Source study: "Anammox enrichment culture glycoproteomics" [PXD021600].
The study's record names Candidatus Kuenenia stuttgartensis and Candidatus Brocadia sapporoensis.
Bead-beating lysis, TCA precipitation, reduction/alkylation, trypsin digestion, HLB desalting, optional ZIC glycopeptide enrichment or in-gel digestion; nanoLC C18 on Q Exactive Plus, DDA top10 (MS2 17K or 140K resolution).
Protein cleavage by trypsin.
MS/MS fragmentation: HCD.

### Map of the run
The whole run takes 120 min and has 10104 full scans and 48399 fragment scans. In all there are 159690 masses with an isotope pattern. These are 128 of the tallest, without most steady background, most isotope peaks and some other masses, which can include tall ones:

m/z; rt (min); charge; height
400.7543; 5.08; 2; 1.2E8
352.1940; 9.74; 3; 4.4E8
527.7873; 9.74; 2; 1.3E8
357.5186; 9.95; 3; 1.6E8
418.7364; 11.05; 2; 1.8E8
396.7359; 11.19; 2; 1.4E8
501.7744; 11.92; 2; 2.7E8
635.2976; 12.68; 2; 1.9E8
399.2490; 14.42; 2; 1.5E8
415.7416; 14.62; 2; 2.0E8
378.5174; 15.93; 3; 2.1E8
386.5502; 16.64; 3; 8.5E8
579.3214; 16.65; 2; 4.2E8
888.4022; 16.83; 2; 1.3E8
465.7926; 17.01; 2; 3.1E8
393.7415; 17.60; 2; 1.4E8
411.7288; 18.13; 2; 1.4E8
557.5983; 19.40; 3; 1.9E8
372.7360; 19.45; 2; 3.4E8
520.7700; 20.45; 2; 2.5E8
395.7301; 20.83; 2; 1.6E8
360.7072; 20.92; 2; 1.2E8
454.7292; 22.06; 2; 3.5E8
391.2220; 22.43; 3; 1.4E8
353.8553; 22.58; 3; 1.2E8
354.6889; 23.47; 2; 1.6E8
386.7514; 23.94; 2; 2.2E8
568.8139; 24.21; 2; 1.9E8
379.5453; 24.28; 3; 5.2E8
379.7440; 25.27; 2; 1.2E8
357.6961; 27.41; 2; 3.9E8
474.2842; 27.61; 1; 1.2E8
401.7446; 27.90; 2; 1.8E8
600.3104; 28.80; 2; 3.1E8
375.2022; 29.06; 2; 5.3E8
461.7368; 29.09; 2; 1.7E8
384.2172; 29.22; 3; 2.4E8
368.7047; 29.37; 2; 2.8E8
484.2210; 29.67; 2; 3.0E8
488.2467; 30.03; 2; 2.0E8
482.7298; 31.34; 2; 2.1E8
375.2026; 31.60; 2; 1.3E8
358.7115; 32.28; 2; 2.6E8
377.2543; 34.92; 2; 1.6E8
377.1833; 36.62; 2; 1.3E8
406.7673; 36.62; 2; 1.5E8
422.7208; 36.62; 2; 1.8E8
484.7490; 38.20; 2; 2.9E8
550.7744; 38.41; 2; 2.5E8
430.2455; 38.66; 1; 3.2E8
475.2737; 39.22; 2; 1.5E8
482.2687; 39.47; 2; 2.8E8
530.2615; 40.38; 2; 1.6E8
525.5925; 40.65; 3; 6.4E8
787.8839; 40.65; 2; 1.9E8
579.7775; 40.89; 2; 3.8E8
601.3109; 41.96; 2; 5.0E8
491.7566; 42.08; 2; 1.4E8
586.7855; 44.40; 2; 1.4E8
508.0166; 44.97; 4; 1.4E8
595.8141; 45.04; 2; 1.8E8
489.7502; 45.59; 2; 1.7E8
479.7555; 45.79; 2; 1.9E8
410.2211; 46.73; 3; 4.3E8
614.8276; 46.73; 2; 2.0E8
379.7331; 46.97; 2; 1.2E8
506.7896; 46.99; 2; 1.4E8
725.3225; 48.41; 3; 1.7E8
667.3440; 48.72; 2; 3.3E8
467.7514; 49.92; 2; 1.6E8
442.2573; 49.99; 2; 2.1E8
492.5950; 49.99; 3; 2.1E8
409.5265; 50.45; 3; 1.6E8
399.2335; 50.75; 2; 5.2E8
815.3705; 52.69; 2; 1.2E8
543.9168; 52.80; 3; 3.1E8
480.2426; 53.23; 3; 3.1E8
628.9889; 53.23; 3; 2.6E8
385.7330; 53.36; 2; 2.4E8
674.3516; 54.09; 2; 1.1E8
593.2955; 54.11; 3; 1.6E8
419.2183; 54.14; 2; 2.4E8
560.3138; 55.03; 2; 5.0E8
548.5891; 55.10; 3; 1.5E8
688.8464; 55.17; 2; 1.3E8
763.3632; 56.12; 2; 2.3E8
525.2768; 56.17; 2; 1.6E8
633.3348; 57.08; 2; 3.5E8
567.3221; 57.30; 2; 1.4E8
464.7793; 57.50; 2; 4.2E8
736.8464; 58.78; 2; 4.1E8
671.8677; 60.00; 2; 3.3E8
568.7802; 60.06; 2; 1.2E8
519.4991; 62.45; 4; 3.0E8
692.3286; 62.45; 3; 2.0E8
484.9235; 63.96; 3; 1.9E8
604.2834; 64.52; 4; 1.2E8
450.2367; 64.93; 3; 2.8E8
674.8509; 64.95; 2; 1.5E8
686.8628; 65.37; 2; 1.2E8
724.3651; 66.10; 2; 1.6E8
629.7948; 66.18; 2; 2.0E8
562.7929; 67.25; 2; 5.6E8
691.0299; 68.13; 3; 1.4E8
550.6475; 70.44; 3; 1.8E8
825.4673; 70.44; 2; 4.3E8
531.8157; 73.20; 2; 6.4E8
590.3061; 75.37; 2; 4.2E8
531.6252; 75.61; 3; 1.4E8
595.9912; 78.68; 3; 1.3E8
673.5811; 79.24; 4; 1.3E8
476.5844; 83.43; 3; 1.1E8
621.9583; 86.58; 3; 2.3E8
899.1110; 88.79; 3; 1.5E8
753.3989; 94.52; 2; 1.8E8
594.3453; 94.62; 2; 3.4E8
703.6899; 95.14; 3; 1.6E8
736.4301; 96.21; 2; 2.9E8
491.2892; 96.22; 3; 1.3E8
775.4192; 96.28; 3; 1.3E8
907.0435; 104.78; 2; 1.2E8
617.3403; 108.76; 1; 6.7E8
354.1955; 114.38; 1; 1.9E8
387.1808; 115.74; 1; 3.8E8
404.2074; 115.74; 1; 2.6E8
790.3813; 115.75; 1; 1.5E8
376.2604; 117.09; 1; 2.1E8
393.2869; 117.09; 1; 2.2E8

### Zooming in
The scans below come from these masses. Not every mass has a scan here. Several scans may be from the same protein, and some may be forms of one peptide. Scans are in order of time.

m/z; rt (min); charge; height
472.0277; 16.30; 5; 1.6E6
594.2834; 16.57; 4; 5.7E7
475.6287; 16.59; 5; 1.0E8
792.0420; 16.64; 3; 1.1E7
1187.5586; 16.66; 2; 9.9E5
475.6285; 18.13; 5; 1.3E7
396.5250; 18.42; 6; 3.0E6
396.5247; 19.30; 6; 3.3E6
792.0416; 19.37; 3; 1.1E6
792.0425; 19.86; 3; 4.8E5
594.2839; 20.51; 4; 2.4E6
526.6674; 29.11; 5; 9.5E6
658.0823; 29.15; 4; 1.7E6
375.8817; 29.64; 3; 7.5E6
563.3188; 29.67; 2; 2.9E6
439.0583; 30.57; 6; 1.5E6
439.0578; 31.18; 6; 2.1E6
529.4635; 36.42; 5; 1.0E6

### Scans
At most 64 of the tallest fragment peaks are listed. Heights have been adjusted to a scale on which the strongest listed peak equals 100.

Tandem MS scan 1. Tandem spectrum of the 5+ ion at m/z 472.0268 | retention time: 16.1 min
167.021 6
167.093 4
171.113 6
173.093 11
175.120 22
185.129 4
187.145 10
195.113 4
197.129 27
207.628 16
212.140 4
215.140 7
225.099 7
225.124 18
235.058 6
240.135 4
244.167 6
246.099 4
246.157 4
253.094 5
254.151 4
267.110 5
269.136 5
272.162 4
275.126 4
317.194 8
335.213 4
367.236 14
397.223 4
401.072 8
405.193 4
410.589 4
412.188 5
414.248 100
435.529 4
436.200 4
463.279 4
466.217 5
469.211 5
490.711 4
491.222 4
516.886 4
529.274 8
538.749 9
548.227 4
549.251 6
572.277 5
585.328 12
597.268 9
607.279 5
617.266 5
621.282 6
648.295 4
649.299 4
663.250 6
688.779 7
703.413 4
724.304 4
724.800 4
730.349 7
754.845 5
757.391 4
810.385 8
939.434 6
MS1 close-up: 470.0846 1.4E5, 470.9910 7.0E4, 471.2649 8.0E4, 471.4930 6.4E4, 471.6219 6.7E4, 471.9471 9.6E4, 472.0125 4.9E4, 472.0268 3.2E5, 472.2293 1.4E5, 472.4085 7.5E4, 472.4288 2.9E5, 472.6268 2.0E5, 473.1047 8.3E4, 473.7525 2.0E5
Labelled peaks:
* 175.120 = y1
* 246.157 = y2
* 317.194 = y3
* 414.248 = y4
* 207.628 = y4²⁺
* 529.274 = y5
* 810.385 = y8
* 939.434 = y9
* 538.749 = y10²⁺
* 607.279 = y11²⁺
* 405.193 = y11³⁺
* 754.845 = y14²⁺
* 549.251 = y15³⁺
* 585.328 = b6
* 572.277 = b12²⁺
* 648.295 = b19³⁺
* 397.223 = y4-NH3
* 225.124 = b2-H2O
* 215.140 = a2
* 272.162 = a3
* 171.113 = int. LG
* 173.093 = int. TA
* 225.099 = int. HS
* 240.135 = int. PAA
* 253.094 = int. HD
* 267.110 = int. HE
* 275.126 = int. HH
* 412.188 = int. HHH
Suggested sequence: ELGITAGS(-h2o)HSAHHHESGHDPAAR (weak) or E(-h2o)LGITAGSHSAHHHESGHDPAAR (very weak) or ELGIT(-h2o)AGSHSAHHHESGHDPAAR (very weak)
The peaks do not settle the modification site.

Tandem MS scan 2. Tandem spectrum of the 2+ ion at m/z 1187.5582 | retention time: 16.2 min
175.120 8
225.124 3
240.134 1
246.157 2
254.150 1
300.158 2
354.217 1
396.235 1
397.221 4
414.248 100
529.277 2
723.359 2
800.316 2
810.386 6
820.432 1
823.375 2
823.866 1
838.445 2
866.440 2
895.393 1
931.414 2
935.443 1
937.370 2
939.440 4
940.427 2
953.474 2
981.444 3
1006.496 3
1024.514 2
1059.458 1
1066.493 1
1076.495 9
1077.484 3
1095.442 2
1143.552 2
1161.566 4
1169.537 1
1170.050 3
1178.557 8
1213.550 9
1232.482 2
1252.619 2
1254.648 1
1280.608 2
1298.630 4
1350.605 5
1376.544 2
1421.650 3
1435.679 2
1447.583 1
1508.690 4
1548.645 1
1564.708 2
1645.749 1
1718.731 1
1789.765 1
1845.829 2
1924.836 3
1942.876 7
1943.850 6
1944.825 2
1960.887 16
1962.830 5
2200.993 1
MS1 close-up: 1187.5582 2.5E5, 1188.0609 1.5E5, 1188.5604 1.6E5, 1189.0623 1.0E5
Labelled peaks:
* 175.120 = y1
* 246.157 = y2
* 414.248 = y4
* 529.277 = y5
* 723.359 = y7
* 810.386 = y8
* 939.440 = y9
* 1076.495 = y10
* 1213.550 = y11
* 1350.605 = y12
* 1421.650 = y13
* 1508.690 = y14
* 1645.749 = y15
* 823.375 = y15²⁺
* 1789.765 = y17
* 895.393 = y17²⁺
* 981.444 = y19²⁺
* 1066.493 = y21²⁺
* 300.158 = b3
* 866.440 = b9
* 953.474 = b10
* 1024.514 = b11
* 1161.566 = b12
* 1298.630 = b13
* 1435.679 = b14
* 1564.708 = b15
* 1845.829 = b18
* 1960.887 = b19
* 396.235 = y4-H2O
* 397.221 = y4-NH3
* 1059.458 = y10-NH3
* 1943.850 = y19-H2O
* 1944.825 = y19-NH3
* 225.124 = b2-H2O
* 935.443 = b10-H2O
* 1006.496 = b11-H2O
* 1143.552 = b12-H2O
* 1280.608 = b13-H2O
* 1942.876 = b19-H2O
* 838.445 = a9
* 1178.557 = prec-H2O²⁺
* 240.134 = int. PAA
Suggested sequence: ELGITAGSHSAHHHESGHDPAAR (very strong)

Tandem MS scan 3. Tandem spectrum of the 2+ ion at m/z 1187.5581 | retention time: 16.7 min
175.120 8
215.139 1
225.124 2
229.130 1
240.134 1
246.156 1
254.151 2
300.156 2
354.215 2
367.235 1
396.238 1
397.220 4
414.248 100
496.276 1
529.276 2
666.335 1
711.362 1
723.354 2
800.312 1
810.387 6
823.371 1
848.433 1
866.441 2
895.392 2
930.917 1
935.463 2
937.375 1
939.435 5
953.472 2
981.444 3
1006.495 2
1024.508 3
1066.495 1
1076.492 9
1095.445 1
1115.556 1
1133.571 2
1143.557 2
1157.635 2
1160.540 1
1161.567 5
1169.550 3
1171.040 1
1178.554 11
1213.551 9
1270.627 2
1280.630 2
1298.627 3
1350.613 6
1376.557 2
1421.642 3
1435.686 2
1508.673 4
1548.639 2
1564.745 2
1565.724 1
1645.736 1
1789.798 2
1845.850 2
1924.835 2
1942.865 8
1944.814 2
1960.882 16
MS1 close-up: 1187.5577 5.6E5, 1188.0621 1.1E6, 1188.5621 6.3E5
Same precursor as scan 2 and at about the same time. The peaks in common include that scan's y13, y14, y15, y15²⁺, y17, y17²⁺, y19²⁺ and y21²⁺.
Labelled peaks:
* 175.120 = y1
* 246.156 = y2
* 414.248 = y4
* 529.276 = y5
* 666.335 = y6
* 723.354 = y7
* 810.387 = y8
* 939.435 = y9
* 1076.492 = y10
* 1213.551 = y11
* 1350.613 = y12
* 1421.642 = y13
* 1508.673 = y14
* 1645.736 = y15
* 823.371 = y15²⁺
* 1789.798 = y17
* 895.392 = y17²⁺
* 930.917 = y18²⁺
* 981.444 = y19²⁺
* 1066.495 = y21²⁺
* 300.156 = b3
* 866.441 = b9
* 953.472 = b10
* 1024.508 = b11
* 1161.567 = b12
* 1298.627 = b13
* 1435.686 = b14
* 1564.745 = b15
* 1845.850 = b18
* 1960.882 = b19
* 229.130 = y2-NH3
* 396.238 = y4-H2O
* 397.220 = y4-NH3
* 225.124 = b2-H2O
* 496.276 = b5-H2O
* 711.362 = b8-H2O
* 848.433 = b9-H2O
* 935.463 = b10-H2O
* 1006.495 = b11-H2O
* 1143.557 = b12-H2O
* 1280.630 = b13-H2O
* 1942.865 = b19-H2O
* 215.139 = a2
* 1133.571 = a12
* 1270.627 = a13
* 1178.554 = prec-H2O²⁺
* 240.134 = int. PAA
Suggested sequence: ELGITAGSHSAHHHESGHDPAAR (very strong)

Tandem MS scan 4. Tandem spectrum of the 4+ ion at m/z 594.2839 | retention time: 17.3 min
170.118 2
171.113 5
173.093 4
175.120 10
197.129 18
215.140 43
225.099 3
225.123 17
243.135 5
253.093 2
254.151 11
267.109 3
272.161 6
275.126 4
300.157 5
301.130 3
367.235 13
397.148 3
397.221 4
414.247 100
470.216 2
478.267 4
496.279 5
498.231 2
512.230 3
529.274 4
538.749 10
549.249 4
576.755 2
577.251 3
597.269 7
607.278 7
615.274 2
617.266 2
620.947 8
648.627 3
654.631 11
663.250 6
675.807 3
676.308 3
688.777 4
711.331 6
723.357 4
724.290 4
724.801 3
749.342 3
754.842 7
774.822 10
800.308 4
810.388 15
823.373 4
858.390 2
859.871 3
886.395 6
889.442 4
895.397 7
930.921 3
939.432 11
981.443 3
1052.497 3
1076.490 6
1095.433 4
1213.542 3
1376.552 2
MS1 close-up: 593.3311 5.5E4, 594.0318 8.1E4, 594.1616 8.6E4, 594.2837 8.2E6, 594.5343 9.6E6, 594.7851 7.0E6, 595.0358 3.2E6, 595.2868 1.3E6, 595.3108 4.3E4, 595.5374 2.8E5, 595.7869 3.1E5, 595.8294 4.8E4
The same neutral mass as scan 2, in a different charge state. Recurring here: that scan's y7, y8, y9, y10, y11, y15²⁺, y17²⁺ and y19²⁺.
Labelled peaks:
* 175.120 = y1
* 414.247 = y4
* 529.274 = y5
* 723.357 = y7
* 810.388 = y8
* 939.432 = y9
* 470.216 = y9²⁺
* 1076.490 = y10
* 538.749 = y10²⁺
* 1213.542 = y11
* 607.278 = y11²⁺
* 675.807 = y12²⁺
* 711.331 = y13²⁺
* 754.842 = y14²⁺
* 823.373 = y15²⁺
* 549.249 = y15³⁺
* 895.397 = y17²⁺
* 597.269 = y17³⁺
* 930.921 = y18²⁺
* 620.947 = y18³⁺
* 981.443 = y19²⁺
* 654.631 = y19³⁺
* 243.135 = b2
* 300.157 = b3
* 397.221 = y4-NH3
* 886.395 = y17-H2O²⁺
* 225.123 = b2-H2O
* 496.279 = b5-H2O
* 215.140 = a2
* 272.161 = a3
* 171.113 = int. LG
* 173.093 = int. TA
* 225.099 = int. SH
* 253.093 = int. HD
* 267.109 = int. HE
* 275.126 = int. HH
* 397.148 = int. SGHD
* 676.308 = y12²⁺+i
Suggested sequence: ELGITAGSHSAHHHESGHDPAAR (very strong)

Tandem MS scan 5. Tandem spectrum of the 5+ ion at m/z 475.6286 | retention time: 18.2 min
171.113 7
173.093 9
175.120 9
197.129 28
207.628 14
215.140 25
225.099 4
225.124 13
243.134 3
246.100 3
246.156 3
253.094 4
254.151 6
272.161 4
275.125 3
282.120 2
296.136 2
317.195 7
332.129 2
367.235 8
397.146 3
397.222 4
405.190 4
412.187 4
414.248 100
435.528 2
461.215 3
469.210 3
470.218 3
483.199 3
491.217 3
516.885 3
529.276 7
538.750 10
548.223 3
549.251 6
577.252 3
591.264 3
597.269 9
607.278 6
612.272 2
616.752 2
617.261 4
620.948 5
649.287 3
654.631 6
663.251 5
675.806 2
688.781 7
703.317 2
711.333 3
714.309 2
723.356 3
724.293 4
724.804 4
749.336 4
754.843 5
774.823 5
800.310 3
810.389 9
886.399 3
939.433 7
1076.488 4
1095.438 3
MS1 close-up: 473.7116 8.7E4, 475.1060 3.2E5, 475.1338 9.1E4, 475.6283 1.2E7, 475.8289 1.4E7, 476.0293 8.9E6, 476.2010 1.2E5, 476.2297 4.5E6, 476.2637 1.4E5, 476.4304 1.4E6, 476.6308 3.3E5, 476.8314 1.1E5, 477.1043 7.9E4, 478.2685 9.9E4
Same neutral mass as scan 4, at another charge. Recurring here: scan 4's y11²⁺, y12²⁺, y13²⁺, y14²⁺, y15³⁺, y17³⁺, y18³⁺ and y19³⁺.
Labelled peaks:
* 175.120 = y1
* 246.156 = y2
* 317.195 = y3
* 414.248 = y4
* 207.628 = y4²⁺
* 529.276 = y5
* 723.356 = y7
* 810.389 = y8
* 939.433 = y9
* 470.218 = y9²⁺
* 1076.488 = y10
* 538.750 = y10²⁺
* 607.278 = y11²⁺
* 405.190 = y11³⁺
* 675.806 = y12²⁺
* 711.333 = y13²⁺
* 754.843 = y14²⁺
* 549.251 = y15³⁺
* 597.269 = y17³⁺
* 620.948 = y18³⁺
* 654.631 = y19³⁺
* 243.134 = b2
* 397.222 = y4-NH3
* 461.215 = y9-H2O²⁺
* 886.399 = y17-H2O²⁺
* 225.124 = b2-H2O
* 215.140 = a2
* 272.161 = a3
* 171.113 = int. LG
* 173.093 = int. TA
* 225.099 = int. SH
* 253.094 = int. HD
* 275.125 = int. HH
* 282.120 = int. GSH
* 296.136 = int. HSA
* 397.146 = int. SGHD
* 412.187 = int. HHH
Suggested sequence: ELGITAGSHSAHHHESGHDPAAR (very strong)

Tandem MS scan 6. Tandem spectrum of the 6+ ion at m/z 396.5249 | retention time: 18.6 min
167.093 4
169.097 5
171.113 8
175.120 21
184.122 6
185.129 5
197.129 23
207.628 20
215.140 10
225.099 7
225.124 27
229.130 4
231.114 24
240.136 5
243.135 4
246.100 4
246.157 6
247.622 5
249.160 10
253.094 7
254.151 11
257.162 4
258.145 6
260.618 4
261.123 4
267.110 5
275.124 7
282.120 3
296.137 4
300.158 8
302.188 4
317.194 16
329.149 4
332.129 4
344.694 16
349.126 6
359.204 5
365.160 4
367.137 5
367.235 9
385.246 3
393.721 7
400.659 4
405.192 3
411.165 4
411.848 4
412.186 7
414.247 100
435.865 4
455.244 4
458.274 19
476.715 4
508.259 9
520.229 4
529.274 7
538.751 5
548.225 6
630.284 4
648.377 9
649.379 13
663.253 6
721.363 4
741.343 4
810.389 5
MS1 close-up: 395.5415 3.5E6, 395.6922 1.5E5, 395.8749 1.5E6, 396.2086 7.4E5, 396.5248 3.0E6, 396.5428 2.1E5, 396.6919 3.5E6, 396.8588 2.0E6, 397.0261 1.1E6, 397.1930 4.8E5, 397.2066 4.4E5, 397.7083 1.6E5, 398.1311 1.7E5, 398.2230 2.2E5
The same neutral mass as scan 4, at another charge. The peaks in common include scan 4's b2, b3, y1, y4, y5, y8 and y10²⁺.
Labelled peaks:
* 175.120 = y1
* 246.157 = y2
* 317.194 = y3
* 414.247 = y4
* 207.628 = y4²⁺
* 529.274 = y5
* 810.389 = y8
* 538.751 = y10²⁺
* 405.192 = y11³⁺
* 243.135 = b2
* 300.158 = b3
* 229.130 = y2-NH3
* 225.124 = b2-H2O
* 215.140 = a2
* 169.097 = int. PA
* 171.113 = int. LG
* 225.099 = int. SH
* 240.136 = int. PAA
* 253.094 = int. HD
* 267.110 = int. HE
* 275.124 = int. HH
* 282.120 = int. GSH
* 296.137 = int. HSA
* 385.246 = int. LGIT
* 411.165 = int. HESG
* 412.186 = int. HHH
Suggested sequence: ELGITAGSHSAHHHESGHDPAAR (strong)

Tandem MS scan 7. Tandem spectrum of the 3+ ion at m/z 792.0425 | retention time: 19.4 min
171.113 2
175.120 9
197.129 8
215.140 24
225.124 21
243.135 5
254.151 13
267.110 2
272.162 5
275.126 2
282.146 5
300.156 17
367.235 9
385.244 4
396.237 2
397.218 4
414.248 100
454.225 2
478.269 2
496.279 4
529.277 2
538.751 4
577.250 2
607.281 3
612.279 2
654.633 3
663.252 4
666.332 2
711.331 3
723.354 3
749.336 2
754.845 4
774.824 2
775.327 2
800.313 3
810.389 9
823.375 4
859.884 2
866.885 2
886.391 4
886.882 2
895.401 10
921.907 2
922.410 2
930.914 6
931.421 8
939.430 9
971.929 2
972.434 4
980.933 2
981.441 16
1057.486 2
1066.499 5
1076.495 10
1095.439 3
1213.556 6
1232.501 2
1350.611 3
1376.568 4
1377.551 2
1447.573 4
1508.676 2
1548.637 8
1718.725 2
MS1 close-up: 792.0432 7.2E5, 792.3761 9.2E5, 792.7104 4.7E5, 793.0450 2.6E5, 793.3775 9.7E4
The same neutral mass as scan 6, in a different charge state. Recurring here: scan 6's b2, b3, y1, y4, y5, y8 and y10²⁺.
Labelled peaks:
* 175.120 = y1
* 414.248 = y4
* 529.277 = y5
* 666.332 = y6
* 723.354 = y7
* 810.389 = y8
* 939.430 = y9
* 1076.495 = y10
* 538.751 = y10²⁺
* 1213.556 = y11
* 607.281 = y11²⁺
* 1350.611 = y12
* 711.331 = y13²⁺
* 1508.676 = y14
* 754.845 = y14²⁺
* 823.375 = y15²⁺
* 866.885 = y16²⁺
* 895.401 = y17²⁺
* 930.914 = y18²⁺
* 981.441 = y19²⁺
* 1066.499 = y21²⁺
* 243.135 = b2
* 300.156 = b3
* 980.933 = b19²⁺
* 396.237 = y4-H2O
* 397.218 = y4-NH3
* 922.410 = y9-NH3
* 886.391 = y17-H2O²⁺
* 886.882 = y17-NH3²⁺
* 921.907 = y18-H2O²⁺
* 972.434 = y19-H2O²⁺
* 1057.486 = y21-H2O²⁺
* 225.124 = b2-H2O
* 282.146 = b3-H2O
* 496.279 = b5-H2O
* 971.929 = b19-H2O²⁺
* 215.140 = a2
* 272.162 = a3
* 171.113 = int. LG
* 267.110 = int. HE
* 275.126 = int. HH
* 385.244 = int. LGIT
* 931.421 = y18²⁺+i
Suggested sequence: ELGITAGSHSAHHHESGHDPAAR (very strong)

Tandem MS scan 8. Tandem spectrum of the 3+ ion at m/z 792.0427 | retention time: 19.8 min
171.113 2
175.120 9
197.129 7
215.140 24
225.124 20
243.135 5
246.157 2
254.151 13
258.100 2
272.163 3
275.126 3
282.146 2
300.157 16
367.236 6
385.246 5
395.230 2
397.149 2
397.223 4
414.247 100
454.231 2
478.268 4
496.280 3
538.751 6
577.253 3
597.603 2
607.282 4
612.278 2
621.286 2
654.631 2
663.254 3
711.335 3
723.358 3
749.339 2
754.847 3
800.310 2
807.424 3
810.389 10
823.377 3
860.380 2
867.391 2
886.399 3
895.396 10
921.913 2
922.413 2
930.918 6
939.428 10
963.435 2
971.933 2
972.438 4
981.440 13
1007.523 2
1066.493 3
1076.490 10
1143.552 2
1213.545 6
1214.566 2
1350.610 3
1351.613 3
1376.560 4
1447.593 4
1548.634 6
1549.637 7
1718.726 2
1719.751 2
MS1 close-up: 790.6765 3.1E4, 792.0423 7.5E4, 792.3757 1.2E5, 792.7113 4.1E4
Same neutral mass as scan 4, in a different charge state, but 3 min later. Shared peaks include that scan's y11, y11²⁺, y13²⁺, y14²⁺, y15²⁺, y17²⁺, y18²⁺ and y19²⁺.
Labelled peaks:
* 175.120 = y1
* 246.157 = y2
* 414.247 = y4
* 723.358 = y7
* 810.389 = y8
* 939.428 = y9
* 1076.490 = y10
* 538.751 = y10²⁺
* 1213.545 = y11
* 607.282 = y11²⁺
* 1350.610 = y12
* 711.335 = y13²⁺
* 754.847 = y14²⁺
* 823.377 = y15²⁺
* 895.396 = y17²⁺
* 930.918 = y18²⁺
* 981.440 = y19²⁺
* 1066.493 = y21²⁺
* 243.135 = b2
* 300.157 = b3
* 397.223 = y4-NH3
* 922.413 = y9-NH3
* 886.399 = y17-H2O²⁺
* 921.913 = y18-H2O²⁺
* 972.438 = y19-H2O²⁺
* 225.124 = b2-H2O
* 282.146 = b3-H2O
* 395.230 = b4-H2O
* 496.280 = b5-H2O
* 1143.552 = b12-H2O
* 971.933 = b19-H2O²⁺
* 215.140 = a2
* 272.163 = a3
* 171.113 = int. LG
* 275.126 = int. HH
* 385.246 = int. LGIT
* 397.149 = int. SGHD
* 1351.613 = y12+i
Suggested sequence: ELGITAGSHSAHHHESGHDPAAR (very strong)

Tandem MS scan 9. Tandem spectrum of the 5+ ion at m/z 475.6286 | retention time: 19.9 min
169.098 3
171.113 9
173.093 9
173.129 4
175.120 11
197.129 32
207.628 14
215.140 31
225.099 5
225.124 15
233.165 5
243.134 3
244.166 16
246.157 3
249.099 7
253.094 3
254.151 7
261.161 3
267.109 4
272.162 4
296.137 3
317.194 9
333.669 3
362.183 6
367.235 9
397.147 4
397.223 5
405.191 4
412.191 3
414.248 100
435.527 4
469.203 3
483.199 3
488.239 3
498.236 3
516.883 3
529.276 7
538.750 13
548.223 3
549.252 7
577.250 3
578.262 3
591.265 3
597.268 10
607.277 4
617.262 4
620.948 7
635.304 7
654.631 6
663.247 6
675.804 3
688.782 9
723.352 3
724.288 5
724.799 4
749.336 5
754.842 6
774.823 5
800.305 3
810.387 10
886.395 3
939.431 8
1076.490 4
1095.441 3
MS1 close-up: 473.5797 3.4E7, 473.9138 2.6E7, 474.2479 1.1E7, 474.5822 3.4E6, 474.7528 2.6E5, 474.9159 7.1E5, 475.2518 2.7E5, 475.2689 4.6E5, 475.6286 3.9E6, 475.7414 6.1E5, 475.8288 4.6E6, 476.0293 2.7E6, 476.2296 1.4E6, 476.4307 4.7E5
The same precursor as scan 5, but 2 min later. Shared peaks include that scan's y11²⁺, y11³⁺, y12²⁺, y14²⁺, y15³⁺, y17³⁺, y18³⁺ and y19³⁺.
Labelled peaks:
* 175.120 = y1
* 246.157 = y2
* 317.194 = y3
* 414.248 = y4
* 207.628 = y4²⁺
* 529.276 = y5
* 333.669 = y6²⁺
* 723.352 = y7
* 362.183 = y7²⁺
* 810.387 = y8
* 939.431 = y9
* 1076.490 = y10
* 538.750 = y10²⁺
* 607.277 = y11²⁺
* 405.191 = y11³⁺
* 675.804 = y12²⁺
* 754.842 = y14²⁺
* 549.252 = y15³⁺
* 578.262 = y16³⁺
* 597.268 = y17³⁺
* 620.948 = y18³⁺
* 654.631 = y19³⁺
* 243.134 = b2
* 397.223 = y4-NH3
* 886.395 = y17-H2O²⁺
* 225.124 = b2-H2O
* 215.140 = a2
* 272.162 = a3
* 169.098 = int. PA
* 171.113 = int. LG
* 173.093 = int. TA
* 225.099 = int. SH
* 249.099 = int. HE-H2O
* 253.094 = int. HD
* 267.109 = int. HE
* 296.137 = int. HSA
* 397.147 = int. SGHD
Suggested sequence: ELGITAGSHSAHHHESGHDPAAR (very strong)

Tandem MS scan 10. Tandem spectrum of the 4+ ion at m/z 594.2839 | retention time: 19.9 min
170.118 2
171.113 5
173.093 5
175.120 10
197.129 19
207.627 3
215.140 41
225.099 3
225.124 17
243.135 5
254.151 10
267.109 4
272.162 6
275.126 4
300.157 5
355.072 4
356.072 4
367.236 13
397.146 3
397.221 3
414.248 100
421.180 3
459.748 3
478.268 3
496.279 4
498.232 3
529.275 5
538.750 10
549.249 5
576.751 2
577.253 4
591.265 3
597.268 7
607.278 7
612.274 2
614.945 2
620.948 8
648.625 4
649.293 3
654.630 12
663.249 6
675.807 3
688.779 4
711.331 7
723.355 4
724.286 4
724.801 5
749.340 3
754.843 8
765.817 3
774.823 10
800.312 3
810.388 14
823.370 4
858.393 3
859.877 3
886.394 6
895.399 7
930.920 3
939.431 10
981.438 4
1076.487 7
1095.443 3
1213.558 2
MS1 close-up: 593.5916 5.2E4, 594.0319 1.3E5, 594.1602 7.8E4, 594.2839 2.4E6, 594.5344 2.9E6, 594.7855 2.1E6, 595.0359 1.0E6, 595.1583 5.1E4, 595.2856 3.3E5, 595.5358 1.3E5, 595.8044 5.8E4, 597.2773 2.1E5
Same precursor as scan 4, but 3 min later. Shared peaks include that scan's y15²⁺, y15³⁺, y17²⁺, y17³⁺, y18²⁺, y18³⁺, y19²⁺ and y19³⁺.
Labelled peaks:
* 175.120 = y1
* 414.248 = y4
* 207.627 = y4²⁺
* 529.275 = y5
* 723.355 = y7
* 810.388 = y8
* 939.431 = y9
* 1076.487 = y10
* 538.750 = y10²⁺
* 1213.558 = y11
* 607.278 = y11²⁺
* 675.807 = y12²⁺
* 711.331 = y13²⁺
* 754.843 = y14²⁺
* 823.370 = y15²⁺
* 549.249 = y15³⁺
* 895.399 = y17²⁺
* 597.268 = y17³⁺
* 930.920 = y18²⁺
* 620.948 = y18³⁺
* 981.438 = y19²⁺
* 654.630 = y19³⁺
* 243.135 = b2
* 300.157 = b3
* 397.221 = y4-NH3
* 886.394 = y17-H2O²⁺
* 225.124 = b2-H2O
* 496.279 = b5-H2O
* 215.140 = a2
* 272.162 = a3
* 171.113 = int. LG
* 173.093 = int. TA
* 225.099 = int. SH
* 267.109 = int. HE
* 275.126 = int. HH
* 397.146 = int. SGHD
Suggested sequence: ELGITAGSHSAHHHESGHDPAAR (very strong)

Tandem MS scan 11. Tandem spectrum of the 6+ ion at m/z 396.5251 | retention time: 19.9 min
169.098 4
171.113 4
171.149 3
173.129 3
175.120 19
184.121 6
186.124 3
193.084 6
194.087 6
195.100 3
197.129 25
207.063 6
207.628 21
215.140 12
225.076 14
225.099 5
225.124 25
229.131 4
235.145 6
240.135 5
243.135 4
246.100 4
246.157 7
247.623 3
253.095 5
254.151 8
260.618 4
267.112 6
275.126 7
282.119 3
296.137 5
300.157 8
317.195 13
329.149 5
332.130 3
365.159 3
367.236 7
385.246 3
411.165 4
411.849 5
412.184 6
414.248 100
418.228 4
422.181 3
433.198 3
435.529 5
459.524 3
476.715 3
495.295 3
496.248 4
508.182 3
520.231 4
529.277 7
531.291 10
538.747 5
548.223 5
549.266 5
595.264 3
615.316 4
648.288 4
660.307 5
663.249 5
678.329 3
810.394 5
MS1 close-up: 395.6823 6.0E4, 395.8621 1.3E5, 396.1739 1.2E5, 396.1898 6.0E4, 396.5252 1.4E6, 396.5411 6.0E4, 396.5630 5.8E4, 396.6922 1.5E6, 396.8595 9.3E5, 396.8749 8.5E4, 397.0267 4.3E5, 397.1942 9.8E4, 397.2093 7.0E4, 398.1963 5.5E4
The same neutral mass as scan 5, in a different charge state, but 2 min later. Shared peaks include that scan's y1, y2, y3, y4, y4²⁺, y5, y8 and y10²⁺.
Labelled peaks:
* 175.120 = y1
* 246.157 = y2
* 317.195 = y3
* 414.248 = y4
* 207.628 = y4²⁺
* 529.277 = y5
* 810.394 = y8
* 538.747 = y10²⁺
* 243.135 = b2
* 300.157 = b3
* 229.131 = y2-NH3
* 225.124 = b2-H2O
* 215.140 = a2
* 169.098 = int. PA
* 171.113 = int. LG
* 225.099 = int. SH
* 240.135 = int. PAA
* 253.095 = int. HD
* 267.112 = int. HE
* 275.126 = int. HH
* 282.119 = int. GSH
* 296.137 = int. HSA
* 385.246 = int. LGIT
* 411.165 = int. HESG
* 412.184 = int. HHH
* 433.198 = int. HSAH
Suggested sequence: ELGITAGSHSAHHHESGHDPAAR (strong)

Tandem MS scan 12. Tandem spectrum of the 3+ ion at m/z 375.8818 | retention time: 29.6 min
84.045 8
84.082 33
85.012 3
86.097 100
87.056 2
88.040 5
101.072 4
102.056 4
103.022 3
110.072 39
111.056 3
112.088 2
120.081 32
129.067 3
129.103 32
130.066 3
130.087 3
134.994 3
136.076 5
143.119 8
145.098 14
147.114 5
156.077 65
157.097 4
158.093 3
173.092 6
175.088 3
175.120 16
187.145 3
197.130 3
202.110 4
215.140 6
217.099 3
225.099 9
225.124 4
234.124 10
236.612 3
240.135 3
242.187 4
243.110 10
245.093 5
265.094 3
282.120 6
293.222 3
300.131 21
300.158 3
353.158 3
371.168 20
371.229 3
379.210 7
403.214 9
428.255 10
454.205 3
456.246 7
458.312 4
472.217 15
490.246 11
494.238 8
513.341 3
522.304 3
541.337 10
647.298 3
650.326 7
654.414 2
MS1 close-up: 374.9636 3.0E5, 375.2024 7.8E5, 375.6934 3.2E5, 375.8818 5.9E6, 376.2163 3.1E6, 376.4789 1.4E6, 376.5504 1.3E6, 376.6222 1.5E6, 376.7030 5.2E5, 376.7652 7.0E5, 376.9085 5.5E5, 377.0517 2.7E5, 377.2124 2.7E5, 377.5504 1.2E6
Labelled peaks:
* 156.077 = y1
* 243.110 = y2
* 300.131 = y3
* 371.168 = y4
* 472.217 = y5
* 236.612 = y5²⁺
* 242.187 = b2
* 371.229 = b3
* 541.337 = b5
* 654.414 = b6
* 225.099 = y2-H2O
* 282.120 = y3-H2O
* 353.158 = y4-H2O
* 454.205 = y5-H2O
* 513.341 = a5
* 101.072 = int. AG-CO
* 129.067 = int. AG
* 145.098 = int. TA-CO
* 173.092 = int. TA
* 187.145 = int. IT-CO
* 197.130 = int. IT-H2O
* 215.140 = int. IT
* 300.158 = int. ELG
* 428.255 = int. KELG
* 84.045 = Imm-E-H2O
* 84.082 = Imm-K-NH3
* 86.097 = Imm-L/I
* 102.056 = Imm-E
* 110.072 = Imm-H
Suggested sequence: LKELGITAGSH (very strong)

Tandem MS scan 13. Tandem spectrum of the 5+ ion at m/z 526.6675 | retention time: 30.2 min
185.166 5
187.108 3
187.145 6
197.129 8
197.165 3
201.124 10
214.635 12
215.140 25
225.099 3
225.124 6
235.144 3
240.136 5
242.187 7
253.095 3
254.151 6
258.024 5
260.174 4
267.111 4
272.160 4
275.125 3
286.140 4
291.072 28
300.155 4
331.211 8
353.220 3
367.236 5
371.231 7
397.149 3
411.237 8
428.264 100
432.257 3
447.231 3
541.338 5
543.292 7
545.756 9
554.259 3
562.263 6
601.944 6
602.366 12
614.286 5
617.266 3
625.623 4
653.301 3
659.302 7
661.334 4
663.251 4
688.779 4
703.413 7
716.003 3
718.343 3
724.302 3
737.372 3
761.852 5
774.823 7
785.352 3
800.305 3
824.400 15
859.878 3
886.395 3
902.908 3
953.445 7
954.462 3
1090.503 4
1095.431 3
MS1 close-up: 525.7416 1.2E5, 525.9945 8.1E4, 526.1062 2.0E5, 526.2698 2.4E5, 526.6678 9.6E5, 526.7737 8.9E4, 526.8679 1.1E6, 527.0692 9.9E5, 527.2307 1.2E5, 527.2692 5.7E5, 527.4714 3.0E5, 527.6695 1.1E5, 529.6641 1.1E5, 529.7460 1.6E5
Compared with scan 12, this peptide measures about 1503.68 Da heavier. The peaks in common include that scan's b2, b3 and b5.
Labelled peaks:
* 260.174 = y2
* 331.211 = y3
* 428.264 = y4
* 214.635 = y4²⁺
* 543.292 = y5
* 737.372 = y7
* 824.400 = y8
* 953.445 = y9
* 1090.503 = y10
* 545.756 = y10²⁺
* 614.286 = y11²⁺
* 718.343 = y13²⁺
* 761.852 = y14²⁺
* 601.944 = y17³⁺
* 625.623 = y18³⁺
* 659.302 = y19³⁺
* 716.003 = y21³⁺
* 242.187 = b2
* 371.231 = b3
* 541.338 = b5
* 411.237 = y4-NH3
* 353.220 = b3-H2O
* 187.145 = int. IT-CO
* 197.129 = int. IT-H2O
* 215.140 = int. IT
* 225.099 = int. SH
* 240.136 = int. PAA
* 253.095 = int. HD
* 254.151 = int. GIT-H2O
* 267.111 = int. HE
* 272.160 = int. GIT
* 275.125 = int. HH
* 300.155 = int. ELG
* 397.149 = int. SGHD
Suggested sequence: LKELGITAGSHSAHHHESGHDPAAR(me) (strong)

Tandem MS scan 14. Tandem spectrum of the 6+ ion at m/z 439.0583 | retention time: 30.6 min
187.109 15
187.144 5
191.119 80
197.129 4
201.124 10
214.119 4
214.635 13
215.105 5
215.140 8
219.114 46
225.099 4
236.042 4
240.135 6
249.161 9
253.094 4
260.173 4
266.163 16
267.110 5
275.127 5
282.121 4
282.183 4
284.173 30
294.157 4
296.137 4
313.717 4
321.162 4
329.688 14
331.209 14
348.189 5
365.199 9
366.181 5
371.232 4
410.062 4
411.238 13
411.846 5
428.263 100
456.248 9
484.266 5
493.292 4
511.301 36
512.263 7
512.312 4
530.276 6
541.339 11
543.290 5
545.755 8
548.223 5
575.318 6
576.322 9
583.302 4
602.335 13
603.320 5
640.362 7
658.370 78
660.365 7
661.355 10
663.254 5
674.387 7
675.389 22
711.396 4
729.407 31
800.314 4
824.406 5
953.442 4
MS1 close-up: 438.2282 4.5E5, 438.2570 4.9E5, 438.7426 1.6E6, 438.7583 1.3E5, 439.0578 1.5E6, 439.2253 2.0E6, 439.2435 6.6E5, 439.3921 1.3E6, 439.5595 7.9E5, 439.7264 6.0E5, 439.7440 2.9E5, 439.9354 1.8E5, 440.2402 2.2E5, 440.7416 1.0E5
Labelled peaks:
* 260.173 = y2
* 331.209 = y3
* 428.263 = y4
* 214.635 = y4²⁺
* 543.290 = y5
* 824.406 = y8
* 953.442 = y9
* 545.755 = y10²⁺
* 371.232 = b3
* 541.339 = b5
* 411.238 = y4-NH3
* 240.135 = int. PAA
* 282.121 = int. GSH
* 296.137 = int. HSA
Suggested sequence: LKELGITAGSHSAHHHESGHDPAAR(me) (weak)

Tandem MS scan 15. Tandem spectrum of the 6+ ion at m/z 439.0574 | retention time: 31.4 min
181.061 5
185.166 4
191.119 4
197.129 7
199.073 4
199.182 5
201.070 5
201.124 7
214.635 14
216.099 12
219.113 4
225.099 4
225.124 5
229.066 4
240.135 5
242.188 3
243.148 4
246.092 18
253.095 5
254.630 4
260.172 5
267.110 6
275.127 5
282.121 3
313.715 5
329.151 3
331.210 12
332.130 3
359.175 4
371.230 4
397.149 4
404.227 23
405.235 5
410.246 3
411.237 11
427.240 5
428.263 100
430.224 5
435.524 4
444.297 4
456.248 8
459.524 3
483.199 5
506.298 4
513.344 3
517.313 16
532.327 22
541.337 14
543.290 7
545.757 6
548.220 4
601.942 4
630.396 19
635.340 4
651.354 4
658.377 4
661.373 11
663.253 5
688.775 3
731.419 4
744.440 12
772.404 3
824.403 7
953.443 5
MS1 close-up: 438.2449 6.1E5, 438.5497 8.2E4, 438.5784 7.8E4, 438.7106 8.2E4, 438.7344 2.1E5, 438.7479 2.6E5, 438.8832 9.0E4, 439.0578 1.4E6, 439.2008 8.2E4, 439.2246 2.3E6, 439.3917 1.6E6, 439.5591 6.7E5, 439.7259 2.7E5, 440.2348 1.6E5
Labelled peaks:
* 260.172 = y2
* 331.210 = y3
* 428.263 = y4
* 214.635 = y4²⁺
* 543.290 = y5
* 824.403 = y8
* 953.443 = y9
* 545.757 = y10²⁺
* 601.942 = y17³⁺
* 242.188 = b2
* 371.230 = b3
* 541.337 = b5
* 243.148 = y2-NH3
* 411.237 = y4-NH3
* 513.344 = a5
* 216.099 = int. AGS
* 240.135 = int. PAA
* 282.121 = int. GSH
* 397.149 = int. SGHD
Suggested sequence: LKELGITAGSHSAHHHESGHDPAAR(me) (weak)

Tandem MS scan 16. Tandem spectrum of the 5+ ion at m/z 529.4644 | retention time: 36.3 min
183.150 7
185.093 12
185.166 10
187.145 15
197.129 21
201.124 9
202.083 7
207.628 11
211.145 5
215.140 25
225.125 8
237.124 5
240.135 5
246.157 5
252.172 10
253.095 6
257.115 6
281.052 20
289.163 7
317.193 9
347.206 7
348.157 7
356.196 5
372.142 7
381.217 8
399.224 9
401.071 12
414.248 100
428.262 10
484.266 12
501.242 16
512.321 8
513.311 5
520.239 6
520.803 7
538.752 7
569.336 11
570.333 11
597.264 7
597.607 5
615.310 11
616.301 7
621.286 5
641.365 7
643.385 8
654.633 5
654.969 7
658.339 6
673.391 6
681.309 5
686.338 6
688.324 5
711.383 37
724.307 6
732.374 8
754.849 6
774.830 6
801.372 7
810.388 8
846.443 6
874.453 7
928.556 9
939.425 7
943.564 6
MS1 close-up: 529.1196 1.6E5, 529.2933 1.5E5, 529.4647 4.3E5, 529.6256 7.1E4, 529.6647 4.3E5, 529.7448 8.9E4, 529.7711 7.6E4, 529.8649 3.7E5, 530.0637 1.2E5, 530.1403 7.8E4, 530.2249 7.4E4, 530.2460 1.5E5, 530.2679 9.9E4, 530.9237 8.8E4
Labelled peaks:
* 246.157 = y2
* 317.193 = y3
* 414.248 = y4
* 207.628 = y4²⁺
* 810.388 = y8
* 939.425 = y9
* 538.752 = y10²⁺
* 754.849 = y14²⁺
* 597.264 = y17³⁺
* 654.633 = y19³⁺
* 399.224 = b3
* 569.336 = b5
* 252.172 = b2-H2O
* 381.217 = b3-H2O
* 240.135 = int. PAA
* 654.969 = y19³⁺+i
Suggested sequence: (fo)-LKELGITAGSHSAHHHESGHDPAAR (very weak)

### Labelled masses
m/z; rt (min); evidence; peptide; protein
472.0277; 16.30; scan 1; ELGITAGS(-h2o)HSAHHHESGHDPAAR (uncertain); kustc0694, if the peptide is right
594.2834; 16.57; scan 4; ELGITAGSHSAHHHESGHDPAAR; kustc0694
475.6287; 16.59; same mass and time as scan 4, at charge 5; ELGITAGSHSAHHHESGHDPAAR; kustc0694
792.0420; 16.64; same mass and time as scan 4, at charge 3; ELGITAGSHSAHHHESGHDPAAR; kustc0694
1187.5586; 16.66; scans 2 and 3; ELGITAGSHSAHHHESGHDPAAR; kustc0694
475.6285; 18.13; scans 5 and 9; ELGITAGSHSAHHHESGHDPAAR; kustc0694
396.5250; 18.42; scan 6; ELGITAGSHSAHHHESGHDPAAR; kustc0694
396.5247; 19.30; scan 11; ELGITAGSHSAHHHESGHDPAAR; kustc0694
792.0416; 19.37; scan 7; ELGITAGSHSAHHHESGHDPAAR; kustc0694
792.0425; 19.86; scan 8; ELGITAGSHSAHHHESGHDPAAR; kustc0694
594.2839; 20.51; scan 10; ELGITAGSHSAHHHESGHDPAAR; kustc0694
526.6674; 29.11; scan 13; LKELGITAGSHSAHHHESGHDPAAR(me); kustc0694
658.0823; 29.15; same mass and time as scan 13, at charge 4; LKELGITAGSHSAHHHESGHDPAAR(me); kustc0694
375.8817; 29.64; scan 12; LKELGITAGSH; kustc0694
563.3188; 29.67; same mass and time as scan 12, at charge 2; LKELGITAGSH; kustc0694
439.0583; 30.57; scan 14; LKELGITAGSHSAHHHESGHDPAAR(me) (only a guess); kustc0694, if the peptide is right
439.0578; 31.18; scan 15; LKELGITAGSHSAHHHESGHDPAAR(me) (only a guess); kustc0694, if the peptide is right
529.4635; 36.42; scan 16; (fo)-LKELGITAGSHSAHHHESGHDPAAR (only a guess); kustc0694, if the peptide is right

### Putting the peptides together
- Scans 2, 3, 4, 5, 6, 7, 8, 9, 10, 11, 12 and 13: 3 peptides of Hydrazine dehydrogenase (kustc0694, Q1PW30, Kuenenia stuttgartiensis). These scans cover residues 553-577 of its 582 residues. Scans 1, 14, 15 and 16 may belong here too.